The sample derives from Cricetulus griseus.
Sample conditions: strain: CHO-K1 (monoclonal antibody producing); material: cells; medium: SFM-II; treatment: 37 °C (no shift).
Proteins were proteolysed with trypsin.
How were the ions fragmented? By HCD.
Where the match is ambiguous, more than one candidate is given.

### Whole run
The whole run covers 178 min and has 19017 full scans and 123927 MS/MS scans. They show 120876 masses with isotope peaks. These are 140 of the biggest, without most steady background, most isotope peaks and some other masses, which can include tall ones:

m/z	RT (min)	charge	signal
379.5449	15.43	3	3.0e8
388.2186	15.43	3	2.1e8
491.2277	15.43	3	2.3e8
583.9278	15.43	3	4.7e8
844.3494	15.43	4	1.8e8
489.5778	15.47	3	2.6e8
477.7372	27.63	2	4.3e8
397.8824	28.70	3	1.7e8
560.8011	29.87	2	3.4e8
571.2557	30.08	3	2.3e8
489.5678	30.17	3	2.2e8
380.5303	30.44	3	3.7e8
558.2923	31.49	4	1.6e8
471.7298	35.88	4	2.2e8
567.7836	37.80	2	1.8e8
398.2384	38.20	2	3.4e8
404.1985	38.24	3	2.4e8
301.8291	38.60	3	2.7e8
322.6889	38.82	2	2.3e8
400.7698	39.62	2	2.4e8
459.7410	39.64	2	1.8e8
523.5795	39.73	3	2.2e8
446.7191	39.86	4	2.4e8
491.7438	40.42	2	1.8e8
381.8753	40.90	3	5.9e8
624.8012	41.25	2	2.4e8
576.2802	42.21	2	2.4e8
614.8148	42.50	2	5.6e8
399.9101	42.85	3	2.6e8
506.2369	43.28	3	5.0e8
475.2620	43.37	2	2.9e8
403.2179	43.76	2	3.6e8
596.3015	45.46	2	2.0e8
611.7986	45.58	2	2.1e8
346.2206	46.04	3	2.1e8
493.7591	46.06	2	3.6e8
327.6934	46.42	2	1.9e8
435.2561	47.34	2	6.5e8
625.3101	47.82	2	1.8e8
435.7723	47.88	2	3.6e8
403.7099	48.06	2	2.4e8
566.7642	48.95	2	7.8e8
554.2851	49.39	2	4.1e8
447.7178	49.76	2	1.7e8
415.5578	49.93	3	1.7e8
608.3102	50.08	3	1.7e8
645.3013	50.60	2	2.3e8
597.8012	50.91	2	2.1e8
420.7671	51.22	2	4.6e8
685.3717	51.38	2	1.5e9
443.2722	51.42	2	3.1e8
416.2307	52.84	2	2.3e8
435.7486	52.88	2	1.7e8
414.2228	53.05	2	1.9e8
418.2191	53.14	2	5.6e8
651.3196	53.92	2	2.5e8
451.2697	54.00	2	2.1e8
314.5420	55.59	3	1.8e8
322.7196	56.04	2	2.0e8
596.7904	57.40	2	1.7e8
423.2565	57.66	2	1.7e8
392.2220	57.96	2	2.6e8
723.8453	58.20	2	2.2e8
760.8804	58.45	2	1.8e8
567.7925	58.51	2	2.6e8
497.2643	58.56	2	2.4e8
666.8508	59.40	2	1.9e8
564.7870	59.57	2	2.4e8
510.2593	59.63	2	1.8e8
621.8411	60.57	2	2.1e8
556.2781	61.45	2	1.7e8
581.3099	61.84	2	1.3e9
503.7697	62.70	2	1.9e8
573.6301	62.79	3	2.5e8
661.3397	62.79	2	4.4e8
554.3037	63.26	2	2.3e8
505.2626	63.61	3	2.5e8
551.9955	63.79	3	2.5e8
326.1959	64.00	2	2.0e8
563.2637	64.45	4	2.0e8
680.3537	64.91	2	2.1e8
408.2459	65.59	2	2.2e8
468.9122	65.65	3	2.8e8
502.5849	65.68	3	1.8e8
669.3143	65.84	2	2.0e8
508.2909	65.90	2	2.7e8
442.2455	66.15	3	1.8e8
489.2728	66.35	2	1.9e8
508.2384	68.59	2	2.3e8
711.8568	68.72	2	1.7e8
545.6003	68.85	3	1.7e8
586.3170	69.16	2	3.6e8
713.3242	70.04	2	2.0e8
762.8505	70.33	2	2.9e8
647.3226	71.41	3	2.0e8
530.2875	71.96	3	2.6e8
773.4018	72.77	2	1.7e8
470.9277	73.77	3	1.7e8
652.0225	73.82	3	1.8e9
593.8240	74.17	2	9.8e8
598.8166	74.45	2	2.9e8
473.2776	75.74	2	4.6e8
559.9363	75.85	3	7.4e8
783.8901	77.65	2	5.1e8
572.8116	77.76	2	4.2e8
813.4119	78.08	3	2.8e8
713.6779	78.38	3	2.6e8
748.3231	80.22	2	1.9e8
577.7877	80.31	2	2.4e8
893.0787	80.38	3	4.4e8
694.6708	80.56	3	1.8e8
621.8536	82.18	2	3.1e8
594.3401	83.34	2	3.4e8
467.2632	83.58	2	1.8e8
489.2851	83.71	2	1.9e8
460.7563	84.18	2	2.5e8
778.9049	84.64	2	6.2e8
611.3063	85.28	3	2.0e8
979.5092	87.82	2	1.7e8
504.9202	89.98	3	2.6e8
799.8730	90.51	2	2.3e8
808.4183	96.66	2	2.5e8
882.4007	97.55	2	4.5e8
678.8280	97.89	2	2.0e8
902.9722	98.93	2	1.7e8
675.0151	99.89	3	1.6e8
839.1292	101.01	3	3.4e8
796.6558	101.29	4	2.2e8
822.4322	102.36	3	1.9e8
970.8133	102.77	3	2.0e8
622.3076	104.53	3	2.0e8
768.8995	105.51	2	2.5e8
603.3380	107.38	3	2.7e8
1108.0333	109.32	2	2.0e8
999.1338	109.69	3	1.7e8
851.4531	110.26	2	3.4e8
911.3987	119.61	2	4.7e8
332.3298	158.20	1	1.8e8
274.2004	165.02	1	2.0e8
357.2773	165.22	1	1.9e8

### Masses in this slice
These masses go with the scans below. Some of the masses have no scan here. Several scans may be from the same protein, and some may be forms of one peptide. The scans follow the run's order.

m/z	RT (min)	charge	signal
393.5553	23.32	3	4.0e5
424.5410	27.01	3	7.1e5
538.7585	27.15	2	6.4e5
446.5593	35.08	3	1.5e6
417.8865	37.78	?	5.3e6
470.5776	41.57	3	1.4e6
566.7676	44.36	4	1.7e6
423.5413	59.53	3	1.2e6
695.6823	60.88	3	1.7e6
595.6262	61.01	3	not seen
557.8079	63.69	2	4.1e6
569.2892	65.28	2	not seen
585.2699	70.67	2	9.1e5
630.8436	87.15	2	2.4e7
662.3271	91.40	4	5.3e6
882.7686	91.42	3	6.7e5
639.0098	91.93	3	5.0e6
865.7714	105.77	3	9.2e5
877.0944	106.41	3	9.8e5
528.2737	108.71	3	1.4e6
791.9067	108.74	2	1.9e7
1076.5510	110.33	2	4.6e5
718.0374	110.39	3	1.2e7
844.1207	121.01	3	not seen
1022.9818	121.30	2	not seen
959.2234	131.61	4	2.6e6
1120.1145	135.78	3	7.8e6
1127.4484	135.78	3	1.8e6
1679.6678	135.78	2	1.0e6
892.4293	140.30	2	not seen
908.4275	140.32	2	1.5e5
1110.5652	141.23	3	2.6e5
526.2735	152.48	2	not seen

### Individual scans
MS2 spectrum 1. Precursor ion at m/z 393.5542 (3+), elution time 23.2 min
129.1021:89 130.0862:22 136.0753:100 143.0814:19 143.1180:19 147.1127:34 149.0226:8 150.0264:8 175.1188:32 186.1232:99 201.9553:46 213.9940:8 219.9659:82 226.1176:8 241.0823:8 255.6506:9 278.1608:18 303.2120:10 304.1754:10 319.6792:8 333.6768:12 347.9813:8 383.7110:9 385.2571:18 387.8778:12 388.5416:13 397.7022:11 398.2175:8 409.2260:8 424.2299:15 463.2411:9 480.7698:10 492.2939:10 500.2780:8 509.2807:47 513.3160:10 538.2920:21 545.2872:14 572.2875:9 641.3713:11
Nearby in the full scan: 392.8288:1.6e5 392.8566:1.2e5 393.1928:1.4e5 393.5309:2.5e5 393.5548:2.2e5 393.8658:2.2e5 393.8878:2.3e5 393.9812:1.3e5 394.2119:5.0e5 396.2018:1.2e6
Peak labels: 175.1188 is y1 | 385.2571 is y3 | 513.3160 is y4 | 641.3713 is y5 | 304.1754 is b2 | 538.2920 is b4 | 333.6768 is b5 2+ | 397.7022 is b6 2+ | 387.8778 is parent-NH3 3+
Putative peptide: RFPHQQPLR (99%)

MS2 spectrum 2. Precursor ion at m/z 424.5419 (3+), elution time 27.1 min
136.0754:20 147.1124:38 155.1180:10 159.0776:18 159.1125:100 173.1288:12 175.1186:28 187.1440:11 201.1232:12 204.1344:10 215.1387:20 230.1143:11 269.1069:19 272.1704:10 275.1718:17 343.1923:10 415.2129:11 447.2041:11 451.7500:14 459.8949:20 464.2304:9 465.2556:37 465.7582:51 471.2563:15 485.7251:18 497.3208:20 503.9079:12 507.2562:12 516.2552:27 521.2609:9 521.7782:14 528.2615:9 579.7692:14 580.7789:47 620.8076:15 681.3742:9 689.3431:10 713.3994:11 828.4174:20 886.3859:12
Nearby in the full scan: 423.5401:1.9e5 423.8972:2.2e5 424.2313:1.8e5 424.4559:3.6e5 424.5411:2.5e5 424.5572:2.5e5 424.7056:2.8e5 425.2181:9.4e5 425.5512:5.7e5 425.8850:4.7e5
Peak labels: 175.1186 is y1 | 681.3742 is y5 | 485.7251 is y7 2+ | 579.7692 is y9 2+ | 201.1232 is b2 | 173.1288 is a2
Putative peptide: LSTC[Carbamidomethyl]EQLQHR (90%)

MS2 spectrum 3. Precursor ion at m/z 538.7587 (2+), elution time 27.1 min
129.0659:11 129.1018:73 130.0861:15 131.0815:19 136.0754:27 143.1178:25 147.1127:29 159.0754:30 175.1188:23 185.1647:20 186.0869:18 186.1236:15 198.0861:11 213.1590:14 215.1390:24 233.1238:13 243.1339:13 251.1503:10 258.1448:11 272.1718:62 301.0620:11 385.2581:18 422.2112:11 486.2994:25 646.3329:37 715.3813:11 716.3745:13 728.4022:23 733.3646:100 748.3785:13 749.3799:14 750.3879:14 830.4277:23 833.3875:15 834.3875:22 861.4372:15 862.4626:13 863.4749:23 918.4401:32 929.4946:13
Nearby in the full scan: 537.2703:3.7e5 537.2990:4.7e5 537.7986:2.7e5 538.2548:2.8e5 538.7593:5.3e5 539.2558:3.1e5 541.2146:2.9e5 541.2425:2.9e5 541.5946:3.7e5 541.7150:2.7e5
Peak labels: 175.1188 is y1 | 272.1718 is y2 | 385.2581 is y3 | 486.2994 is y4 | 646.3329 is y5 | 733.3646 is y6 | 861.4372 is y7 | 918.4401 is y8 | 159.0754 is b2 | 422.2112 is y7-H2O 2+ | 198.0861 is b3-H2O | 131.0815 is a2 | 186.0869 is internal-GQ | 215.1390 is internal-TL
Putative peptide: ASGQSC[Carbamidomethyl]TLPR (99%)

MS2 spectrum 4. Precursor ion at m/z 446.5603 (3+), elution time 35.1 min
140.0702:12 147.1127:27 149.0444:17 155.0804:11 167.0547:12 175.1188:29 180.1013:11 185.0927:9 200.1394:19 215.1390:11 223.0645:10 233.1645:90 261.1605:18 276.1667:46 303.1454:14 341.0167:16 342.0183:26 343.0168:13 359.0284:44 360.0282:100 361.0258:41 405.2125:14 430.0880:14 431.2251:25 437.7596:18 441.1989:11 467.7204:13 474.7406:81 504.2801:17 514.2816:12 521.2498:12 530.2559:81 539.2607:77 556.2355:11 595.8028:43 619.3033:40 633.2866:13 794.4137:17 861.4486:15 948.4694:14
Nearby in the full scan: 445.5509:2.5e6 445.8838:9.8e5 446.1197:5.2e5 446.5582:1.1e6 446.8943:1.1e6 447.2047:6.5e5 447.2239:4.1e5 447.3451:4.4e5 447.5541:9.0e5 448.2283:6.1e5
Peak labels: 175.1188 is y1 | 276.1667 is y2 | 405.2125 is y3 | 504.2801 is y4 | 619.3033 is y5 | 861.4486 is y8 | 431.2251 is y8 2+ | 948.4694 is y9 | 474.7406 is y9 2+ | 539.2607 is y10 2+ | 595.8028 is y11 2+ | 261.1605 is b2 | 530.2559 is y10-H2O 2+ | 233.1645 is a2
Putative peptide: FLESGGKDVETR (99%)

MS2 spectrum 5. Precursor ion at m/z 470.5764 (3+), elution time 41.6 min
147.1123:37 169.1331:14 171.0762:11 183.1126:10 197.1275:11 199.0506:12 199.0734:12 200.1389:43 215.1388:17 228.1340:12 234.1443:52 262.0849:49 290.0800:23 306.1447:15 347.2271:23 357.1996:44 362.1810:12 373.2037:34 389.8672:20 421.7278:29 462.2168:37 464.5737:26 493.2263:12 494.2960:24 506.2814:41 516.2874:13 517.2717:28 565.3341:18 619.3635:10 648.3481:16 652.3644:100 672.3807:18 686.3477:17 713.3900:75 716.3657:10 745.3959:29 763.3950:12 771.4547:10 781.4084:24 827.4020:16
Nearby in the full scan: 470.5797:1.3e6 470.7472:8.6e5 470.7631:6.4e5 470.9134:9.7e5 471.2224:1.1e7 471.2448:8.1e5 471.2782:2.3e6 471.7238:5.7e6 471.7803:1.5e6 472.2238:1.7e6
Peak labels: 147.1123 is y1 | 716.3657 is y6 | 389.8672 is y10 3+ | 827.4020 is y7-NH3 | 362.1810 is b3-H2O | 493.2263 is b9-H2O 2+ | 215.1388 is a2 | 464.5737 is parent-H2O 3+
Putative peptide: ELHVSQGDHFIK (45%)

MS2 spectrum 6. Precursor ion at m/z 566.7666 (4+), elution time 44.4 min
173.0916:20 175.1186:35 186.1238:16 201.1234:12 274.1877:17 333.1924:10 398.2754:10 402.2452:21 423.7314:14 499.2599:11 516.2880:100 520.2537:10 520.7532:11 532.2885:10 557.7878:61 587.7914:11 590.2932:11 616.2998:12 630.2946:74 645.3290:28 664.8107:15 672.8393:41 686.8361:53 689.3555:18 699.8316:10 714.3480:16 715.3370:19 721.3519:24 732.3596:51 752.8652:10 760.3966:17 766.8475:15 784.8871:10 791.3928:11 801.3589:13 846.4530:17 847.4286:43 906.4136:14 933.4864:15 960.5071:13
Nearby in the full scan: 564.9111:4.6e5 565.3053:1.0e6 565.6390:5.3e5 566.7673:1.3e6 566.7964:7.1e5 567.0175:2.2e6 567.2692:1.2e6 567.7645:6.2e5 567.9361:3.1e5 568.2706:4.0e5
Peak labels: 175.1186 is y1 | 274.1877 is y2 | 402.2452 is y3 | 516.2880 is y4 | 645.3290 is y5 | 732.3596 is y6 | 398.2754 is b4 | 520.2537 is b9 2+ | 630.2946 is b11 2+ | 686.8361 is b12 2+ | 766.8475 is b13 2+ | 499.2599 is y4-NH3 | 714.3480 is y6-H2O | 715.3370 is y6-NH3 | 801.3589 is b14-H2O 2+ | 186.1238 is internal-GK | 520.7532 is b9 2+ M+1
Putative peptide: IGKVDC[Carbamidomethyl]TQHYGLC[Carbamidomethyl]SENQVR (99%)
Further peaks fit a co-eluting peptide: TALSAVDATQR (2+), giving 173.0916 is b2 | 689.3555 is y6 | 760.3966 is y7 | 847.4286 is y8 | 960.5071 is y9

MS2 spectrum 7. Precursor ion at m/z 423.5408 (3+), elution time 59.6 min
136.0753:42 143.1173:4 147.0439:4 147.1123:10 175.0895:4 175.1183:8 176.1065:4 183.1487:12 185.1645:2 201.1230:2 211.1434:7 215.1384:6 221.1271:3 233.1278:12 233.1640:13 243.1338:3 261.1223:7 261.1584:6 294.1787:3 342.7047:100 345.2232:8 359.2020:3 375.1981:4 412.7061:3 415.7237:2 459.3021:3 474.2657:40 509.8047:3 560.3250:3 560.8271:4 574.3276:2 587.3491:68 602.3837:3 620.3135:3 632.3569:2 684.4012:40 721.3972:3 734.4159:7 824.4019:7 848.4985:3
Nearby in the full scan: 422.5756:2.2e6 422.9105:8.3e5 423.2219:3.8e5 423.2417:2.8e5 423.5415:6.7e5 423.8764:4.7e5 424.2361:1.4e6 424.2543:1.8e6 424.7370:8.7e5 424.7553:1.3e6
Peak labels: 175.1183 is y1 | 459.3021 is y4 | 574.3276 is y5 | 721.3972 is y6 | 824.4019 is y7 | 412.7061 is y7 2+ | 243.1338 is b2 | 215.1384 is a2
Putative peptide: LEAMCFDGVKR (85%)

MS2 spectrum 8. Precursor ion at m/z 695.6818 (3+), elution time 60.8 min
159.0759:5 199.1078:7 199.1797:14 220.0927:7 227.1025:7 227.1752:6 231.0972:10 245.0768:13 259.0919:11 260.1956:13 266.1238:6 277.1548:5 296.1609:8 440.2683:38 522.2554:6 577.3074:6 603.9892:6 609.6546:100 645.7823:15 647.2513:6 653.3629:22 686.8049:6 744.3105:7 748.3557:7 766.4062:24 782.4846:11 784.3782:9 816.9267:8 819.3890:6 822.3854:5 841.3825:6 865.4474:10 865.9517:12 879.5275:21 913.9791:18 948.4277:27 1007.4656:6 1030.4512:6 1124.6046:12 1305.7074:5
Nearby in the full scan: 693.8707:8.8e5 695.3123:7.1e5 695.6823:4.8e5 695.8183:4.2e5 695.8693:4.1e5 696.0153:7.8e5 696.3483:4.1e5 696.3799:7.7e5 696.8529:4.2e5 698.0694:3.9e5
Peak labels: 260.1956 is y2 | 782.4846 is y7 | 879.5275 is y8 | 440.2683 is y8 2+ | 1305.7074 is y12 | 653.3629 is y12 2+ | 766.4062 is y14 2+ | 816.9267 is y15 2+ | 865.4474 is y16 2+ | 577.3074 is y16 3+ | 913.9791 is y17 2+ | 609.6546 is y17 3+ | 259.0919 is b2 | 231.0972 is a2 | 296.1609 is internal-PPT | 522.2554 is internal-PPTPE | 865.9517 is y16 2+ M+1
Putative peptide: EEPPTPEPEAEPPKAPELK (90%)

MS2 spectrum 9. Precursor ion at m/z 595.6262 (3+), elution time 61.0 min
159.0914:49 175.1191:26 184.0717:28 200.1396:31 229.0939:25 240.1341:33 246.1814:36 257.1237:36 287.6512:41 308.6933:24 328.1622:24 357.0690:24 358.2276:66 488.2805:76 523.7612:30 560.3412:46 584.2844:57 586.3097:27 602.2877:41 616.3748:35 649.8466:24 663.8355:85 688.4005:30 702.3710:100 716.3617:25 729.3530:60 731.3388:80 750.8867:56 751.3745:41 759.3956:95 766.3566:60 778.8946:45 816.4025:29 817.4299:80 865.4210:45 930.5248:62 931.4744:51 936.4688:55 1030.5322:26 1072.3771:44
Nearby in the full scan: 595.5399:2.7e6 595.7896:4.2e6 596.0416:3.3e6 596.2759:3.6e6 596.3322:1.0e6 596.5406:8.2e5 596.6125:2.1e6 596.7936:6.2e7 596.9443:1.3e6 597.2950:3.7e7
Peak labels: 716.3617 is y6 | 931.4744 is y8 | 1030.5322 is y9 | 778.8946 is y13 2+ | 229.0939 is b2
Putative peptide: NNFELHVSQGDHFIK (60%)

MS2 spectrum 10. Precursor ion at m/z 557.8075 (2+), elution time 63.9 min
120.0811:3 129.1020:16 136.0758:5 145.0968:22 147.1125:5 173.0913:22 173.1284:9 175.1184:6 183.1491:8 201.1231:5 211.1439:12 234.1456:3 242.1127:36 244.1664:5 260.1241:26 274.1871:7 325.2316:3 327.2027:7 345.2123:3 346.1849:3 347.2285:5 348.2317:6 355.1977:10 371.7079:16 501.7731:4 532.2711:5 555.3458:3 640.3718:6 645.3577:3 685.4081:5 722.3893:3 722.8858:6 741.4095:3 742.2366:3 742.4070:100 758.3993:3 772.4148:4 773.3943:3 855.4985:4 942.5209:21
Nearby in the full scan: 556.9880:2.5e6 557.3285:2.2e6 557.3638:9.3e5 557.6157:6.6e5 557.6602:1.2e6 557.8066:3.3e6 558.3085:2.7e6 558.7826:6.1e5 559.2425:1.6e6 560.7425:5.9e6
Peak labels: 175.1184 is y1 | 274.1871 is y2 | 532.2711 is y4 | 645.3577 is y5 | 742.4070 is y6 | 371.7079 is y6 2+ | 855.4985 is y7 | 942.5209 is y8 | 173.0913 is b2 | 260.1241 is b3 | 242.1127 is b3-H2O | 355.1977 is b4-H2O | 145.0968 is a2 | 173.1284 is internal-SI-CO | 183.1491 is internal-IP-CO | 201.1231 is internal-SI | 211.1439 is internal-IP
Putative peptide: TASIPLEEVR (99%)

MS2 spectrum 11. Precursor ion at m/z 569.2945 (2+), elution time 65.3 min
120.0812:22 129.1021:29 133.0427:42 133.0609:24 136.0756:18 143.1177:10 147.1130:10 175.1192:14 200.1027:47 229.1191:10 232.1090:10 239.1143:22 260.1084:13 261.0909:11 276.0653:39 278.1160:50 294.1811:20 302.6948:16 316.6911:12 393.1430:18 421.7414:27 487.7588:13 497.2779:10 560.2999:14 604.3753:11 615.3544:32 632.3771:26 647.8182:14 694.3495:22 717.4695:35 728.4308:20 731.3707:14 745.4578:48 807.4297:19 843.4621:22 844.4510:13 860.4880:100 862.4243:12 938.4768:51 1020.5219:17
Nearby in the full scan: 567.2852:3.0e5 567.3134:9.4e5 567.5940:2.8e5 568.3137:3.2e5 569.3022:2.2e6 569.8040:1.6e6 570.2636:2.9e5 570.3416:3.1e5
Peak labels: none made
Putative peptide: unassigned

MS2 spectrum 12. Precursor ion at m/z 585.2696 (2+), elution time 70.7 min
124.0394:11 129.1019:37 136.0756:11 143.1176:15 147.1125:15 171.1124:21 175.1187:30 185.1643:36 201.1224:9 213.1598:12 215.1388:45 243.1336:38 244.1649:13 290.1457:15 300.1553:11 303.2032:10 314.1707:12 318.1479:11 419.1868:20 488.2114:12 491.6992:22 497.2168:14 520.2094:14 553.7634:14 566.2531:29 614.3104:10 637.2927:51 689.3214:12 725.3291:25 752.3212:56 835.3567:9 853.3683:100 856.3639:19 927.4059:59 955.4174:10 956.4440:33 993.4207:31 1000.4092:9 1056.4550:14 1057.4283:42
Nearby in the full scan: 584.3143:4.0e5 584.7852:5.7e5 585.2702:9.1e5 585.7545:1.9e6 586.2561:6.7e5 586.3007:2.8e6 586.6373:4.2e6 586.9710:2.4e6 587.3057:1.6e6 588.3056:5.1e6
Peak labels: 147.1125 is y1 | 303.2032 is y3 | 725.3291 is y6 | 856.3639 is y7 | 927.4059 is y8 | 1056.4550 is y9 | 243.1336 is b2 | 314.1707 is b3 | 129.1019 is y1-H2O | 520.2094 is y9-NH3 2+ | 215.1388 is a2
Putative peptide: LEAMC[Carbamidomethyl]FDGVK (99%)

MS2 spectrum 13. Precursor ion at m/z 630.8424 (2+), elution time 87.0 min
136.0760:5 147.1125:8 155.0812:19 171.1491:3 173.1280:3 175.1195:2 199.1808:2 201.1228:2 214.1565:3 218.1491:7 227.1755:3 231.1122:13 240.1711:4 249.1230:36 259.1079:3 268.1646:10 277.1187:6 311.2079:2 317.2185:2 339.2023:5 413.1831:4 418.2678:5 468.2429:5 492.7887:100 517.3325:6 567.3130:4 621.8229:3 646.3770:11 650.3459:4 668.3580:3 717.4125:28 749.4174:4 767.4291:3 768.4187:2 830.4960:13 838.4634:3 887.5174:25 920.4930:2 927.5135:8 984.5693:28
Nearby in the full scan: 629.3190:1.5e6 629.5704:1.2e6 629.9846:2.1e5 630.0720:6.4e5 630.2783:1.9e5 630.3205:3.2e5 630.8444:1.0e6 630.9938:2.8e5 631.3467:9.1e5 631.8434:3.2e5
Peak labels: 147.1125 is y1 | 218.1491 is y2 | 317.2185 is y3 | 418.2678 is y4 | 517.3325 is y5 | 646.3770 is y6 | 717.4125 is y7 | 830.4960 is y8 | 887.5174 is y9 | 984.5693 is y10 | 492.7887 is y10 2+ | 277.1187 is b2 | 201.1228 is y2-NH3 | 259.1079 is b2-H2O | 413.1831 is b4-H2O | 249.1230 is a2 | 155.0812 is internal-PG | 268.1646 is internal-PGL | 339.2023 is internal-PGLA | 468.2429 is internal-PGLAE | 567.3130 is internal-PGLAEV
Putative peptide: EFPGLAEVTVAK (99%)

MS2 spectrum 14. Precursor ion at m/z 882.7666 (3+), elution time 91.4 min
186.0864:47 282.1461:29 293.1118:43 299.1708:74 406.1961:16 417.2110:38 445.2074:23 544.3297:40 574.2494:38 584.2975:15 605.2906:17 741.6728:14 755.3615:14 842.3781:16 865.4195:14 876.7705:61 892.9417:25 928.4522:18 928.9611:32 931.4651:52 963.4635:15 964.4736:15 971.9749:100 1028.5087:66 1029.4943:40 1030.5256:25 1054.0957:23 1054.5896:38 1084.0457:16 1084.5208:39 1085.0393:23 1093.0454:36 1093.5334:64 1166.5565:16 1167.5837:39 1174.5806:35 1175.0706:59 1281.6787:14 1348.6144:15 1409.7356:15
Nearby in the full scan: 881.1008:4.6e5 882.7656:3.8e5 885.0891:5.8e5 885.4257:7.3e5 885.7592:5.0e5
Peak labels: 544.3297 is y4 | 931.4651 is y8 | 1030.5256 is y9 | 1167.5837 is y10 | 584.2975 is y10 2+ | 1409.7356 is y12 | 892.9417 is y15 2+ | 928.4522 is y16 2+ | 971.9749 is y17 2+ | 1028.5087 is y18 2+ | 1093.0454 is y19 2+ | 1174.5806 is y20 2+ | 186.0864 is b2 | 299.1708 is b3 | 963.4635 is y17-NH3 2+ | 1084.0457 is y19-H2O 2+ | 1084.5208 is y19-NH3 2+ | 282.1461 is b3-NH3 | 445.2074 is b4-NH3 | 574.2494 is b5-NH3 | 1348.6144 is b12-H2O | 876.7705 is parent-H2O 3+ | 293.1118 is internal-YE | 406.1961 is internal-LYE | 928.9611 is y16 2+ M+1
Putative peptide: QGLYELSANNFELHVSQGDHFIK (99%)

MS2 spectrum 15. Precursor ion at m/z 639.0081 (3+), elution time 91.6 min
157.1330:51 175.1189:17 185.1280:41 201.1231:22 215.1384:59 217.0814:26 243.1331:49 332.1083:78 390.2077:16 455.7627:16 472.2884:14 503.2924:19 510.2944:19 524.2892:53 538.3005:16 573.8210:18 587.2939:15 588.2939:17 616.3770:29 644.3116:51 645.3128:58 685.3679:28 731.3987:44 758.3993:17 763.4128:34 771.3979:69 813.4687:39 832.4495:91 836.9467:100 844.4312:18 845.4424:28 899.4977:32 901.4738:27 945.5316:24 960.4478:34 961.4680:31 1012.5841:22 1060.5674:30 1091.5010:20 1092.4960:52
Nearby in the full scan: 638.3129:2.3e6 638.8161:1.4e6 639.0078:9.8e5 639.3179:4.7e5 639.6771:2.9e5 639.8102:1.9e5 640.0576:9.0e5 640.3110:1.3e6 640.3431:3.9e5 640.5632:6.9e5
Peak labels: 175.1189 is y1 | 472.2884 is y4 | 771.3979 is y7 | 899.4977 is y8 | 1012.5841 is y9 | 685.3679 is y12 2+ | 763.4128 is y14 2+ | 836.9467 is y15 2+ | 901.4738 is y16 2+ | 243.1331 is b2 | 390.2077 is b3 | 215.1384 is a2
Putative peptide: IEFGVEEVIKPSDSLPR (99%)

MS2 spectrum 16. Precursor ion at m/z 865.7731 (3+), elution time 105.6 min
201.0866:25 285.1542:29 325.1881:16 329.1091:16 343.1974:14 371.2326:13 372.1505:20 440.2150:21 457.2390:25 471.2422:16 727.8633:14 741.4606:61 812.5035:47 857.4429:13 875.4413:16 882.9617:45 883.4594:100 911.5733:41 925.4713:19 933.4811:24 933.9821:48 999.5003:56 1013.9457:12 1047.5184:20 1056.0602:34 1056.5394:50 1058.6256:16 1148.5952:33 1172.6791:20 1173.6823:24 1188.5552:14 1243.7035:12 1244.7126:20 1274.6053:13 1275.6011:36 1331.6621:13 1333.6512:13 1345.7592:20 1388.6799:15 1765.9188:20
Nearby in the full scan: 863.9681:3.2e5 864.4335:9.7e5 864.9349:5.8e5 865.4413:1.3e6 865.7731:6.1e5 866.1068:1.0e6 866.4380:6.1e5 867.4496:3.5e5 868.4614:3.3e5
Peak labels: 741.4606 is y6 | 371.2326 is y6 2+ | 812.5035 is y7 | 911.5733 is y8 | 1058.6256 is y9 | 1173.6823 is y10 | 1244.7126 is y11 | 1345.7592 is y12 | 1765.9188 is y15 | 883.4594 is y15 2+ | 933.9821 is y16 2+ | 999.5003 is y17 2+ | 1056.0602 is y18 2+ | 201.0866 is b2 | 372.1505 is b4 | 925.4713 is y16-NH3 2+ | 1047.5184 is y18-NH3 2+
Putative peptide: AENGLLMTPC[Carbamidomethyl]YTAN[Deamidated]FVAPEVLKR (85%)

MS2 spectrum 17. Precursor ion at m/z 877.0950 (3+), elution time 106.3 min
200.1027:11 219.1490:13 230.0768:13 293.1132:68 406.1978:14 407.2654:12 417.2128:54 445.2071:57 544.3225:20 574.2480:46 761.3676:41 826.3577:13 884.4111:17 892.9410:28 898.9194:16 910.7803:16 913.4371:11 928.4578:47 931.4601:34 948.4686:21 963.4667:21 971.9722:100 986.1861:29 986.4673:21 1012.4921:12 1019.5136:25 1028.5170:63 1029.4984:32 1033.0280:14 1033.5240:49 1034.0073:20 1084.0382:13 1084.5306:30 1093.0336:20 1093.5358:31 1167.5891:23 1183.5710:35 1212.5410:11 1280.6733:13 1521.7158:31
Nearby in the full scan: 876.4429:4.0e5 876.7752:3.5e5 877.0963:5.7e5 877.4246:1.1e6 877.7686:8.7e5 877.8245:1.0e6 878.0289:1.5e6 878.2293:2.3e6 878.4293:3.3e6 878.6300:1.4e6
Relative to scan 14, the neutral mass is about 17.01 Da lighter. Recurring here: that scan's y4, y8, y10, y15 2+, y16 2+, y17 2+, y18 2+ and y19 2+.
Peak labels: 407.2654 is y3 | 544.3225 is y4 | 931.4601 is y8 | 1167.5891 is y10 | 1280.6733 is y11 | 892.9410 is y15 2+ | 928.4578 is y16 2+ | 971.9722 is y17 2+ | 1028.5170 is y18 2+ | 1093.0336 is y19 2+ | 445.2071 is b4 | 574.2480 is b5 | 963.4667 is y17-NH3 2+ | 1019.5136 is y18-H2O 2+ | 1084.0382 is y19-H2O 2+ | 1084.5306 is y19-NH3 2+ | 884.4111 is b16-H2O 2+ | 417.2128 is a4 | 293.1132 is internal-YE | 406.1978 is internal-LYE | 1093.5358 is y19 2+ M+1
Putative peptide: [Gln->pyro-Glu]-QGLYELSANNFELHVSQGDHFIK (90%)

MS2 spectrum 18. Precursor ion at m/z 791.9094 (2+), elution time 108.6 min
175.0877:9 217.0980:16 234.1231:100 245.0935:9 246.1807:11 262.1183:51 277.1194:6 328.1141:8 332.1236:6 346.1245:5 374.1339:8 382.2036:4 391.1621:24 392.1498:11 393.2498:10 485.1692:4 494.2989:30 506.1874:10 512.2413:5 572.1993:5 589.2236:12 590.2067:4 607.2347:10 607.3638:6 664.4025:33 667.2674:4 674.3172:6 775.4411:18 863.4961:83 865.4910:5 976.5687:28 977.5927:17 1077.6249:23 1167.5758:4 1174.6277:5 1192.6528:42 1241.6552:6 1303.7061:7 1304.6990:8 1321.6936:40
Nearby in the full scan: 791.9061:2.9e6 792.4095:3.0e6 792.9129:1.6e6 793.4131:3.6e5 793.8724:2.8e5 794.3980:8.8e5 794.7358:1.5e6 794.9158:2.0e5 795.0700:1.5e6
Peak labels: 246.1807 is y2 | 393.2498 is y3 | 494.2989 is y4 | 664.4025 is y6 | 863.4961 is y8 | 1077.6249 is y10 | 1192.6528 is y11 | 1321.6936 is y12 | 262.1183 is b2 | 391.1621 is b3 | 506.1874 is b4 | 607.2347 is b5 | 775.4411 is y7-NH3 | 245.0935 is b2-NH3 | 374.1339 is b3-NH3 | 589.2236 is b5-H2O | 590.2067 is b5-NH3 | 234.1231 is a2 | 277.1194 is internal-FE | 328.1141 is internal-EDT-H2O | 346.1245 is internal-EDT
Putative peptide: NFEDTIAQGITFVK (99%)

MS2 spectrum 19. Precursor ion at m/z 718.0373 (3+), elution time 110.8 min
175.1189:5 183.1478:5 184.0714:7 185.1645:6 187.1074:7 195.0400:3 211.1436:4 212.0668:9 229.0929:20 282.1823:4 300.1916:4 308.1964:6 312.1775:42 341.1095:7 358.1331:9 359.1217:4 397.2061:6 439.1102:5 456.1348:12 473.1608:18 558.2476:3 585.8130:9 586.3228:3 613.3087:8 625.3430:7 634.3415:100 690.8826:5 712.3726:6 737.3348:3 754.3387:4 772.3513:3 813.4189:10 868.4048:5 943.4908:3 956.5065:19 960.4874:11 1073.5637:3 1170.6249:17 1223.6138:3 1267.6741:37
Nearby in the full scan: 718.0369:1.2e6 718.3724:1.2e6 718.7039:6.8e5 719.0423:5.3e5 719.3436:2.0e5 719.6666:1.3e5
Peak labels: 175.1189 is y1 | 312.1775 is y2 | 613.3087 is y5 | 712.3726 is y6 | 813.4189 is y7 | 960.4874 is y8 | 1073.5637 is y9 | 1170.6249 is y10 | 585.8130 is y10 2+ | 1267.6741 is y11 | 634.3415 is y11 2+ | 690.8826 is y12 2+ | 229.0929 is b2 | 358.1331 is b3 | 473.1608 is b4 | 772.3513 is b7 | 625.3430 is y11-H2O 2+ | 212.0668 is b2-NH3 | 341.1095 is b3-NH3 | 456.1348 is b4-NH3 | 754.3387 is b7-H2O | 868.4048 is b8-NH3 | 183.1478 is internal-IP-CO | 187.1074 is internal-SV | 211.1436 is internal-IP | 282.1823 is internal-ISV-H2O | 300.1916 is internal-ISV | 308.1964 is internal-IPP | 359.1217 is internal-NED
Putative peptide: NNEDISVIPPLFTVSVDHR (99%)

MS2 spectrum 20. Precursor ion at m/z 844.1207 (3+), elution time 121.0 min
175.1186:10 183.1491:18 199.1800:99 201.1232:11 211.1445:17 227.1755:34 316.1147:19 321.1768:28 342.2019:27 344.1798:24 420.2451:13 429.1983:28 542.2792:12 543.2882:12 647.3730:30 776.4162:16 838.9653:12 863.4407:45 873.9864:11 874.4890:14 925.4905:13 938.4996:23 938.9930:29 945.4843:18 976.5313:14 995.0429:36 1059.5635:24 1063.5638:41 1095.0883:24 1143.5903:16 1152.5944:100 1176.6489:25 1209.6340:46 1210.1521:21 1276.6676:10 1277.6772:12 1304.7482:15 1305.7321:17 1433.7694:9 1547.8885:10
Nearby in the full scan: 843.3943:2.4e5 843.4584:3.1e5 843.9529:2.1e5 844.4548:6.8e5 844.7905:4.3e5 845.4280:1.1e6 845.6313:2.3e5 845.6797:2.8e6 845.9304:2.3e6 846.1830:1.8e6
Peak labels: 321.1768 is y3 | 420.2451 is y4 | 647.3730 is y7 | 776.4162 is y8 | 863.4407 is y9 | 976.5313 is y10 | 1063.5638 is y11 | 1176.6489 is y12 | 1304.7482 is y13 | 873.9864 is y17 2+ | 938.4996 is y18 2+ | 995.0429 is y19 2+ | 1059.5635 is y20 2+ | 1095.0883 is y21 2+ | 1152.5944 is y22 2+ | 227.1755 is b2 | 342.2019 is b3 | 542.2792 is b5 | 1143.5903 is y22-H2O 2+ | 199.1800 is a2 | 201.1232 is internal-LS | 316.1147 is internal-DAE | 429.1983 is internal-LDAE | 874.4890 is y17 2+ M+1 | 938.9930 is y18 2+ M+1
Putative peptide: ILDAELEAELEKLSISEGGLVSSK (99%)

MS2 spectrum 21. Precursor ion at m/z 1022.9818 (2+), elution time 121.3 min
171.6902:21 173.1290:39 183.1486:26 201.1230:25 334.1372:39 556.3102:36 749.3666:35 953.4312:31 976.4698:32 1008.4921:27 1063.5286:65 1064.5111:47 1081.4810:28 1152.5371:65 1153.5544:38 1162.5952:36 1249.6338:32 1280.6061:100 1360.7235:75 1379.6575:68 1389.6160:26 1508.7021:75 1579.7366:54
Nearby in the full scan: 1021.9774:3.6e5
Peak labels: 953.4312 is y7 | 1081.4810 is y8 | 1152.5371 is y9 | 1280.6061 is y10 | 1379.6575 is y11 | 1508.7021 is y12 | 1579.7366 is y13 | 334.1372 is b3-H2O | 173.1290 is internal-SI-CO | 201.1230 is internal-SI
Putative peptide: YTSIAEVQAQMEEEFLR with an M+1 precursor (90%)

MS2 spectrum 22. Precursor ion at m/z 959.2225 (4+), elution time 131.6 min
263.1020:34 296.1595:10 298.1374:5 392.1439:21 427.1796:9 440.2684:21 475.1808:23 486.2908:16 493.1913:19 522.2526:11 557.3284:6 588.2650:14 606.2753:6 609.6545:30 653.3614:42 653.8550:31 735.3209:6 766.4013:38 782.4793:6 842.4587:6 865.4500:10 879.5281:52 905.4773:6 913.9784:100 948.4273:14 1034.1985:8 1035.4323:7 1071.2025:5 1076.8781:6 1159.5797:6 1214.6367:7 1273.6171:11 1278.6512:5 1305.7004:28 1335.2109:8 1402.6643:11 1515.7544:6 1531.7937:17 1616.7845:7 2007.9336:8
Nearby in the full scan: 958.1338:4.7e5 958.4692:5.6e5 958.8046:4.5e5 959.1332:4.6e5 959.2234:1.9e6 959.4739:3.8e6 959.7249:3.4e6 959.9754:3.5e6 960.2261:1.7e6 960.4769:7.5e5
Compared with scan 8, the neutral mass is about 1748.84 Da heavier. Recurring here: that scan's y7, y8, y8 2+, y12, y14 2+, y16 2+, y17 2+ and y17 3+. Moved by the same mass: scan 8's b2 to 2007.9336 (b16 here).
Peak labels: 486.2908 is y4 | 557.3284 is y5 | 782.4793 is y7 | 879.5281 is y8 | 440.2684 is y8 2+ | 1305.7004 is y12 | 1531.7937 is y14 | 766.4013 is y14 2+ | 865.4500 is y16 2+ | 913.9784 is y17 2+ | 609.6545 is y17 3+ | 1076.8781 is y28 3+ | 263.1020 is b2 | 392.1439 is b3 | 493.1913 is b4 | 606.2753 is b5 | 735.3209 is b6 | 1035.4323 is b8 | 2007.9336 is b16 | 475.1808 is b4-H2O | 588.2650 is b5-H2O | 296.1595 is internal-PPT | 298.1374 is internal-PEA | 427.1796 is internal-EPEA | 522.2526 is internal-PPTPE
Putative peptide: DFETLENWMLQTLKEEPPTPEPEAEPPKAPELK (90%)

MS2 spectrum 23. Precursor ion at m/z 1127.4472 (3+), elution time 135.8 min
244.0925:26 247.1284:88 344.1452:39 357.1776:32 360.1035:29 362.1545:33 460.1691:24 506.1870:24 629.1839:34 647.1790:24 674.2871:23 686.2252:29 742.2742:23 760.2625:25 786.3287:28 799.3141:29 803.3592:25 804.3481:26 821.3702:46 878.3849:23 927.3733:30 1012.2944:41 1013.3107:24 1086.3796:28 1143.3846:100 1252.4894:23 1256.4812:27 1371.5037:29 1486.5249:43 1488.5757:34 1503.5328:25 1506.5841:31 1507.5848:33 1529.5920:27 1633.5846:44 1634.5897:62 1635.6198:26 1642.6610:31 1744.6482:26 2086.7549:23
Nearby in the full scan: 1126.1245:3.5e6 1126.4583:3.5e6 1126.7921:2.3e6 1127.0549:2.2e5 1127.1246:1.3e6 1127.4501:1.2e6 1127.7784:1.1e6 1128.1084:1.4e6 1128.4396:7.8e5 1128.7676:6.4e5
Peak labels: 247.1284 is y2 | 362.1545 is y3 | 1086.3796 is y9 | 1143.3846 is y10 | 1256.4812 is y11 | 1371.5037 is y12 | 1486.5249 is y13 | 1633.5846 is y14 | 357.1776 is b3 | 674.2871 is b6 | 821.3702 is b7 | 878.3849 is b8 | 1506.5841 is b14 | 344.1452 is y3-H2O | 1744.6482 is y15-NH3 | 803.3592 is b7-H2O | 804.3481 is b7-NH3 | 1488.5757 is b14-H2O | 244.0925 is internal-NE | 360.1035 is internal-DDE | 460.1691 is internal-NETD | 506.1870 is internal-QFDD | 1507.5848 is b14 M+1 | 1634.5897 is y14 M+1
Putative peptide: INETDTFGPGDDDEIQFDDIGDDDEDIDDI + a sodium ion in place of a proton (+21.982 Da) (site open) (40%)

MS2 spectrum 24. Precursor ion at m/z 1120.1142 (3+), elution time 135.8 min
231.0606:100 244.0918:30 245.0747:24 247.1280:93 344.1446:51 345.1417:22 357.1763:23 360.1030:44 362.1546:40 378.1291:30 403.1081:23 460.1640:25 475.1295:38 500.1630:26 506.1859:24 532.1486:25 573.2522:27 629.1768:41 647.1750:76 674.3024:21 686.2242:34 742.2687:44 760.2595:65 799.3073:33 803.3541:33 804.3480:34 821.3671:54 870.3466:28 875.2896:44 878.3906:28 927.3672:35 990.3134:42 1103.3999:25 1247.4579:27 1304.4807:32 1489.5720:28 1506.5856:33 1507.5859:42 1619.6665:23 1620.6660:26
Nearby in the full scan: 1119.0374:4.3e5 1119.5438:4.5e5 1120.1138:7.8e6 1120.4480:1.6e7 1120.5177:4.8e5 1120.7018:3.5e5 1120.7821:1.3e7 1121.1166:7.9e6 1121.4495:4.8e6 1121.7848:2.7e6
Peak labels: 247.1280 is y2 | 362.1546 is y3 | 357.1763 is b3 | 573.2522 is b5 | 674.3024 is b6 | 821.3671 is b7 | 878.3906 is b8 | 1506.5856 is b14 | 1619.6665 is b15 | 344.1446 is y3-H2O | 1103.3999 is y10-H2O | 803.3541 is b7-H2O | 804.3480 is b7-NH3 | 1489.5720 is b14-NH3 | 345.1417 is internal-NET | 360.1030 is internal-DDE | 378.1291 is internal-FDD | 403.1081 is internal-GDDD | 460.1640 is internal-NETD | 475.1295 is internal-DDDE | 500.1630 is internal-PGDDD | 506.1859 is internal-QFDD | 1507.5859 is b14 M+1 | 1620.6660 is b15 M+1
Putative peptide: INETDTFGPGDDDEIQFDDIGDDDEDIDDI (90%)

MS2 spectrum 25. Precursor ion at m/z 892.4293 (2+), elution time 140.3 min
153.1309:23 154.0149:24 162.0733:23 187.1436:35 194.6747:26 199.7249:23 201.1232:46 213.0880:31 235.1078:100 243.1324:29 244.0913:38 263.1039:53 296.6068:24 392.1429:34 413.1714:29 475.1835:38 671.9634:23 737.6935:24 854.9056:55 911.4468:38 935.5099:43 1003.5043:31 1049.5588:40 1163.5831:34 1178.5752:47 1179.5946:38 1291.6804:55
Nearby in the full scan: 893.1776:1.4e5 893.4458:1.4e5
Peak labels: 935.5099 is y7 | 1049.5588 is y8 | 1178.5752 is y9 | 1291.6804 is y10 | 263.1039 is b2 | 392.1429 is b3 | 475.1835 is b4-H2O | 235.1078 is a2
Putative peptide: DFETLENWM[Oxidation]LQTLK (90%)

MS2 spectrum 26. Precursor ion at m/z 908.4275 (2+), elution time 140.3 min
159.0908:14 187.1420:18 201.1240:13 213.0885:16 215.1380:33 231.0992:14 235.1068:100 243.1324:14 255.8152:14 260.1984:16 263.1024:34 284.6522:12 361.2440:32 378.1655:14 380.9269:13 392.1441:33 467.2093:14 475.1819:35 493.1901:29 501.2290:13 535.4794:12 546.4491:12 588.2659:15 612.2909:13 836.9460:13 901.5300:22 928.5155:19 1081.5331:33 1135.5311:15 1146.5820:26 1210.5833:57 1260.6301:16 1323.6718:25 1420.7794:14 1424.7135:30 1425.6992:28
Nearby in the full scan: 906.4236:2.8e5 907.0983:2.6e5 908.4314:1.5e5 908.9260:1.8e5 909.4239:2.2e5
Against scan 25, this peptide measures about 32.00 Da heavier. Recurring here: that scan's b2 and b3. Moved by the same mass: that scan's y8 to 1081.5331, y9 to 1210.5833, y10 to 1323.6718.
Peak labels: 260.1984 is y2 | 361.2440 is y3 | 1081.5331 is y8 | 1210.5833 is y9 | 1323.6718 is y10 | 1424.7135 is y11 | 263.1024 is b2 | 392.1441 is b3 | 493.1901 is b4 | 1146.5820 is y9-CH4SO | 475.1819 is b4-H2O | 588.2659 is b5-H2O | 235.1068 is a2 | 187.1420 is internal-TL-CO | 213.0885 is internal-ET-H2O | 215.1380 is internal-TL | 231.0992 is internal-ET | 243.1324 is internal-LE | 378.1655 is internal-FET | 159.0908 is W immonium
Putative peptide: DFETLENW[Dioxidation]M[Oxidation]LQTLK (85%)

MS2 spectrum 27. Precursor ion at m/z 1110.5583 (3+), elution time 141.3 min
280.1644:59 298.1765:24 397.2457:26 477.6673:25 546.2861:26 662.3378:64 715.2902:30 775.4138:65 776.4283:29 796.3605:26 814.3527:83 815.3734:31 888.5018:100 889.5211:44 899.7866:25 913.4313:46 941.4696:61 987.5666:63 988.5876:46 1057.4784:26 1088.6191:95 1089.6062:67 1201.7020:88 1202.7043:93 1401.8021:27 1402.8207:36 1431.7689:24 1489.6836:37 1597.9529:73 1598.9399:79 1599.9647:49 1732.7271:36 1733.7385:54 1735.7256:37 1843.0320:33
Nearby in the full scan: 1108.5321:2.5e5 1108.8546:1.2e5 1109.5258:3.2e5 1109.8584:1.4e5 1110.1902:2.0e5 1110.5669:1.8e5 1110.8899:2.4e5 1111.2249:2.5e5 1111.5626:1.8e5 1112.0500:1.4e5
Peak labels: 662.3378 is y6 | 775.4138 is y7 | 888.5018 is y8 | 987.5666 is y9 | 1088.6191 is y10 | 1201.7020 is y11 | 1401.8021 is y13 | 1597.9529 is y15 | 715.2902 is b8 | 814.3527 is b9 | 913.4313 is b10 | 1732.7271 is b18 | 796.3605 is b9-H2O | 280.1644 is internal-PVT-H2O | 298.1765 is internal-PVT | 397.2457 is internal-PVTV | 1202.7043 is y11 M+1 | 1733.7385 is b18 M+1
Putative peptide: AASSDPGEVVSSAC[Carbamidomethyl]AVDEPVTVLTVILDADLTK (90%)

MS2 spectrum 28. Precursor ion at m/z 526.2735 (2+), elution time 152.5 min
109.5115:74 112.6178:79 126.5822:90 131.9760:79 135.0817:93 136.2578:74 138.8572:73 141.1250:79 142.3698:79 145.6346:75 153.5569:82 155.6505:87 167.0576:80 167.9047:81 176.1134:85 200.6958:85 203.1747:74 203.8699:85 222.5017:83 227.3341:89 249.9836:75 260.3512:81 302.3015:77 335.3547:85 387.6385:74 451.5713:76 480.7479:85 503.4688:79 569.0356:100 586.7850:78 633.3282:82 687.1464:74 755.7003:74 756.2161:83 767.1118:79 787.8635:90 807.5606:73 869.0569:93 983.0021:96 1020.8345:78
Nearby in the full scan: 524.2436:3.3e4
Peak labels: 633.3282 is b6
Putative peptide: ALYADVSGKQ (35%)

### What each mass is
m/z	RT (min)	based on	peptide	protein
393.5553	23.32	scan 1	RFPHQQPLR	Mrpl38
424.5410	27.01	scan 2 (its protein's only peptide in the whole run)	LSTC[Carbamidomethyl]EQLQHR	Pigq (rests on one peptide)
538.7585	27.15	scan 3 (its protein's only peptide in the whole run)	ASGQSC[Carbamidomethyl]TLPR	Upf3b (rests on one peptide)
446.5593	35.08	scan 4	FLESGGKDVETR	PTB domain-containing engulfment adapter protein 1 (A0A061IF67)
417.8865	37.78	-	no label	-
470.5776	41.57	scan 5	ELHVSQGDHFIK (only a guess)	Txndc5, if the peptide is right
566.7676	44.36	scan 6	IGKVDC[Carbamidomethyl]TQHYGLC[Carbamidomethyl]SENQVR	Txndc5
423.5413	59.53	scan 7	LEAMCFDGVKR	non-specific serine/threonine protein kinase (A0A061I1H8)
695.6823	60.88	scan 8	EEPPTPEPEAEPPKAPELK	Txndc5
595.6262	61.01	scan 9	NNFELHVSQGDHFIK (uncertain)	Txndc5, if the peptide is right
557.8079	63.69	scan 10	TASIPLEEVR	Mrpl38
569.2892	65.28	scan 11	no label	-
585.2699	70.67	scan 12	LEAMC[Carbamidomethyl]FDGVK	non-specific serine/threonine protein kinase (A0A061I1H8)
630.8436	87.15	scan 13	EFPGLAEVTVAK	Txndc5
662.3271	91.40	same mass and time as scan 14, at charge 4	QGLYELSANNFELHVSQGDHFIK	Txndc5
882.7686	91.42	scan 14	QGLYELSANNFELHVSQGDHFIK	Txndc5
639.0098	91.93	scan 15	IEFGVEEVIKPSDSLPR	Usp10
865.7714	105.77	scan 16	AENGLLMTPC[Carbamidomethyl]YTAN[Deamidated]FVAPEVLKR	non-specific serine/threonine protein kinase (A0A061I1H8)
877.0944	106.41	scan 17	[Gln->pyro-Glu]-QGLYELSANNFELHVSQGDHFIK	Txndc5
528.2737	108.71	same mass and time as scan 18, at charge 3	NFEDTIAQGITFVK	Txndc5
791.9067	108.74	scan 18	NFEDTIAQGITFVK	Txndc5
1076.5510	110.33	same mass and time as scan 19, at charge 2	NNEDISVIPPLFTVSVDHR	Translocon-associated protein subunit delta (G3HSW8)
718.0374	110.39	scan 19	NNEDISVIPPLFTVSVDHR	Translocon-associated protein subunit delta (G3HSW8)
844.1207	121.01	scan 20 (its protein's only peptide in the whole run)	ILDAELEAELEKLSISEGGLVSSK	Chmp7 (rests on one peptide)
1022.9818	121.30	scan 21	YTSIAEVQAQMEEEFLR with an M+1 precursor	Strip1
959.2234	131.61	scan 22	DFETLENWMLQTLKEEPPTPEPEAEPPKAPELK	Txndc5
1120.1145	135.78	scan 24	INETDTFGPGDDDEIQFDDIGDDDEDIDDI	non-specific serine/threonine protein kinase (A0A061I1H8)
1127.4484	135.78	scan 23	INETDTFGPGDDDEIQFDDIGDDDEDIDDI with a sodium ion in place of a proton (+21.982 Da) (unlocalised) (only a guess)	non-specific serine/threonine protein kinase (A0A061I1H8), if the peptide is right
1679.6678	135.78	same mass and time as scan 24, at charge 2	INETDTFGPGDDDEIQFDDIGDDDEDIDDI	non-specific serine/threonine protein kinase (A0A061I1H8)
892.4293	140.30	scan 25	DFETLENWM[Oxidation]LQTLK	Txndc5
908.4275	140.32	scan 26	DFETLENW[Dioxidation]M[Oxidation]LQTLK	Txndc5
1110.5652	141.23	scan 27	AASSDPGEVVSSAC[Carbamidomethyl]AVDEPVTVLTVILDADLTK	Dag1
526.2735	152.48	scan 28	ALYADVSGKQ (only a guess)	Translocon-associated protein subunit delta (G3HSW8), if the peptide is right

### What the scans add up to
- Scans 1 and 10: 2 peptides of Large ribosomal subunit protein mL38 (Mrpl38, A0A3L7HA03). These scans cover residues 127-136 and 356-364 of its 380 residues.
- Scans 6, 8, 13, 14, 17, 18, 22, 25 and 26: 7 peptides of Thioredoxin domain-containing protein 5 (Txndc5, A0A8C2N4D5). These scans cover residues 142-197, 228-246, 316-329 and 352-363 of its 417 residues. Scans 5 and 9 may belong here too.
- Scans 7, 12, 16 and 24: 4 peptides of non-specific serine/threonine protein kinase (H671_xg19889, A0A061I1H8). These scans cover residues 566-588, 807-817 and 875-904 of its 904 residues. Scan 23 may belong here too.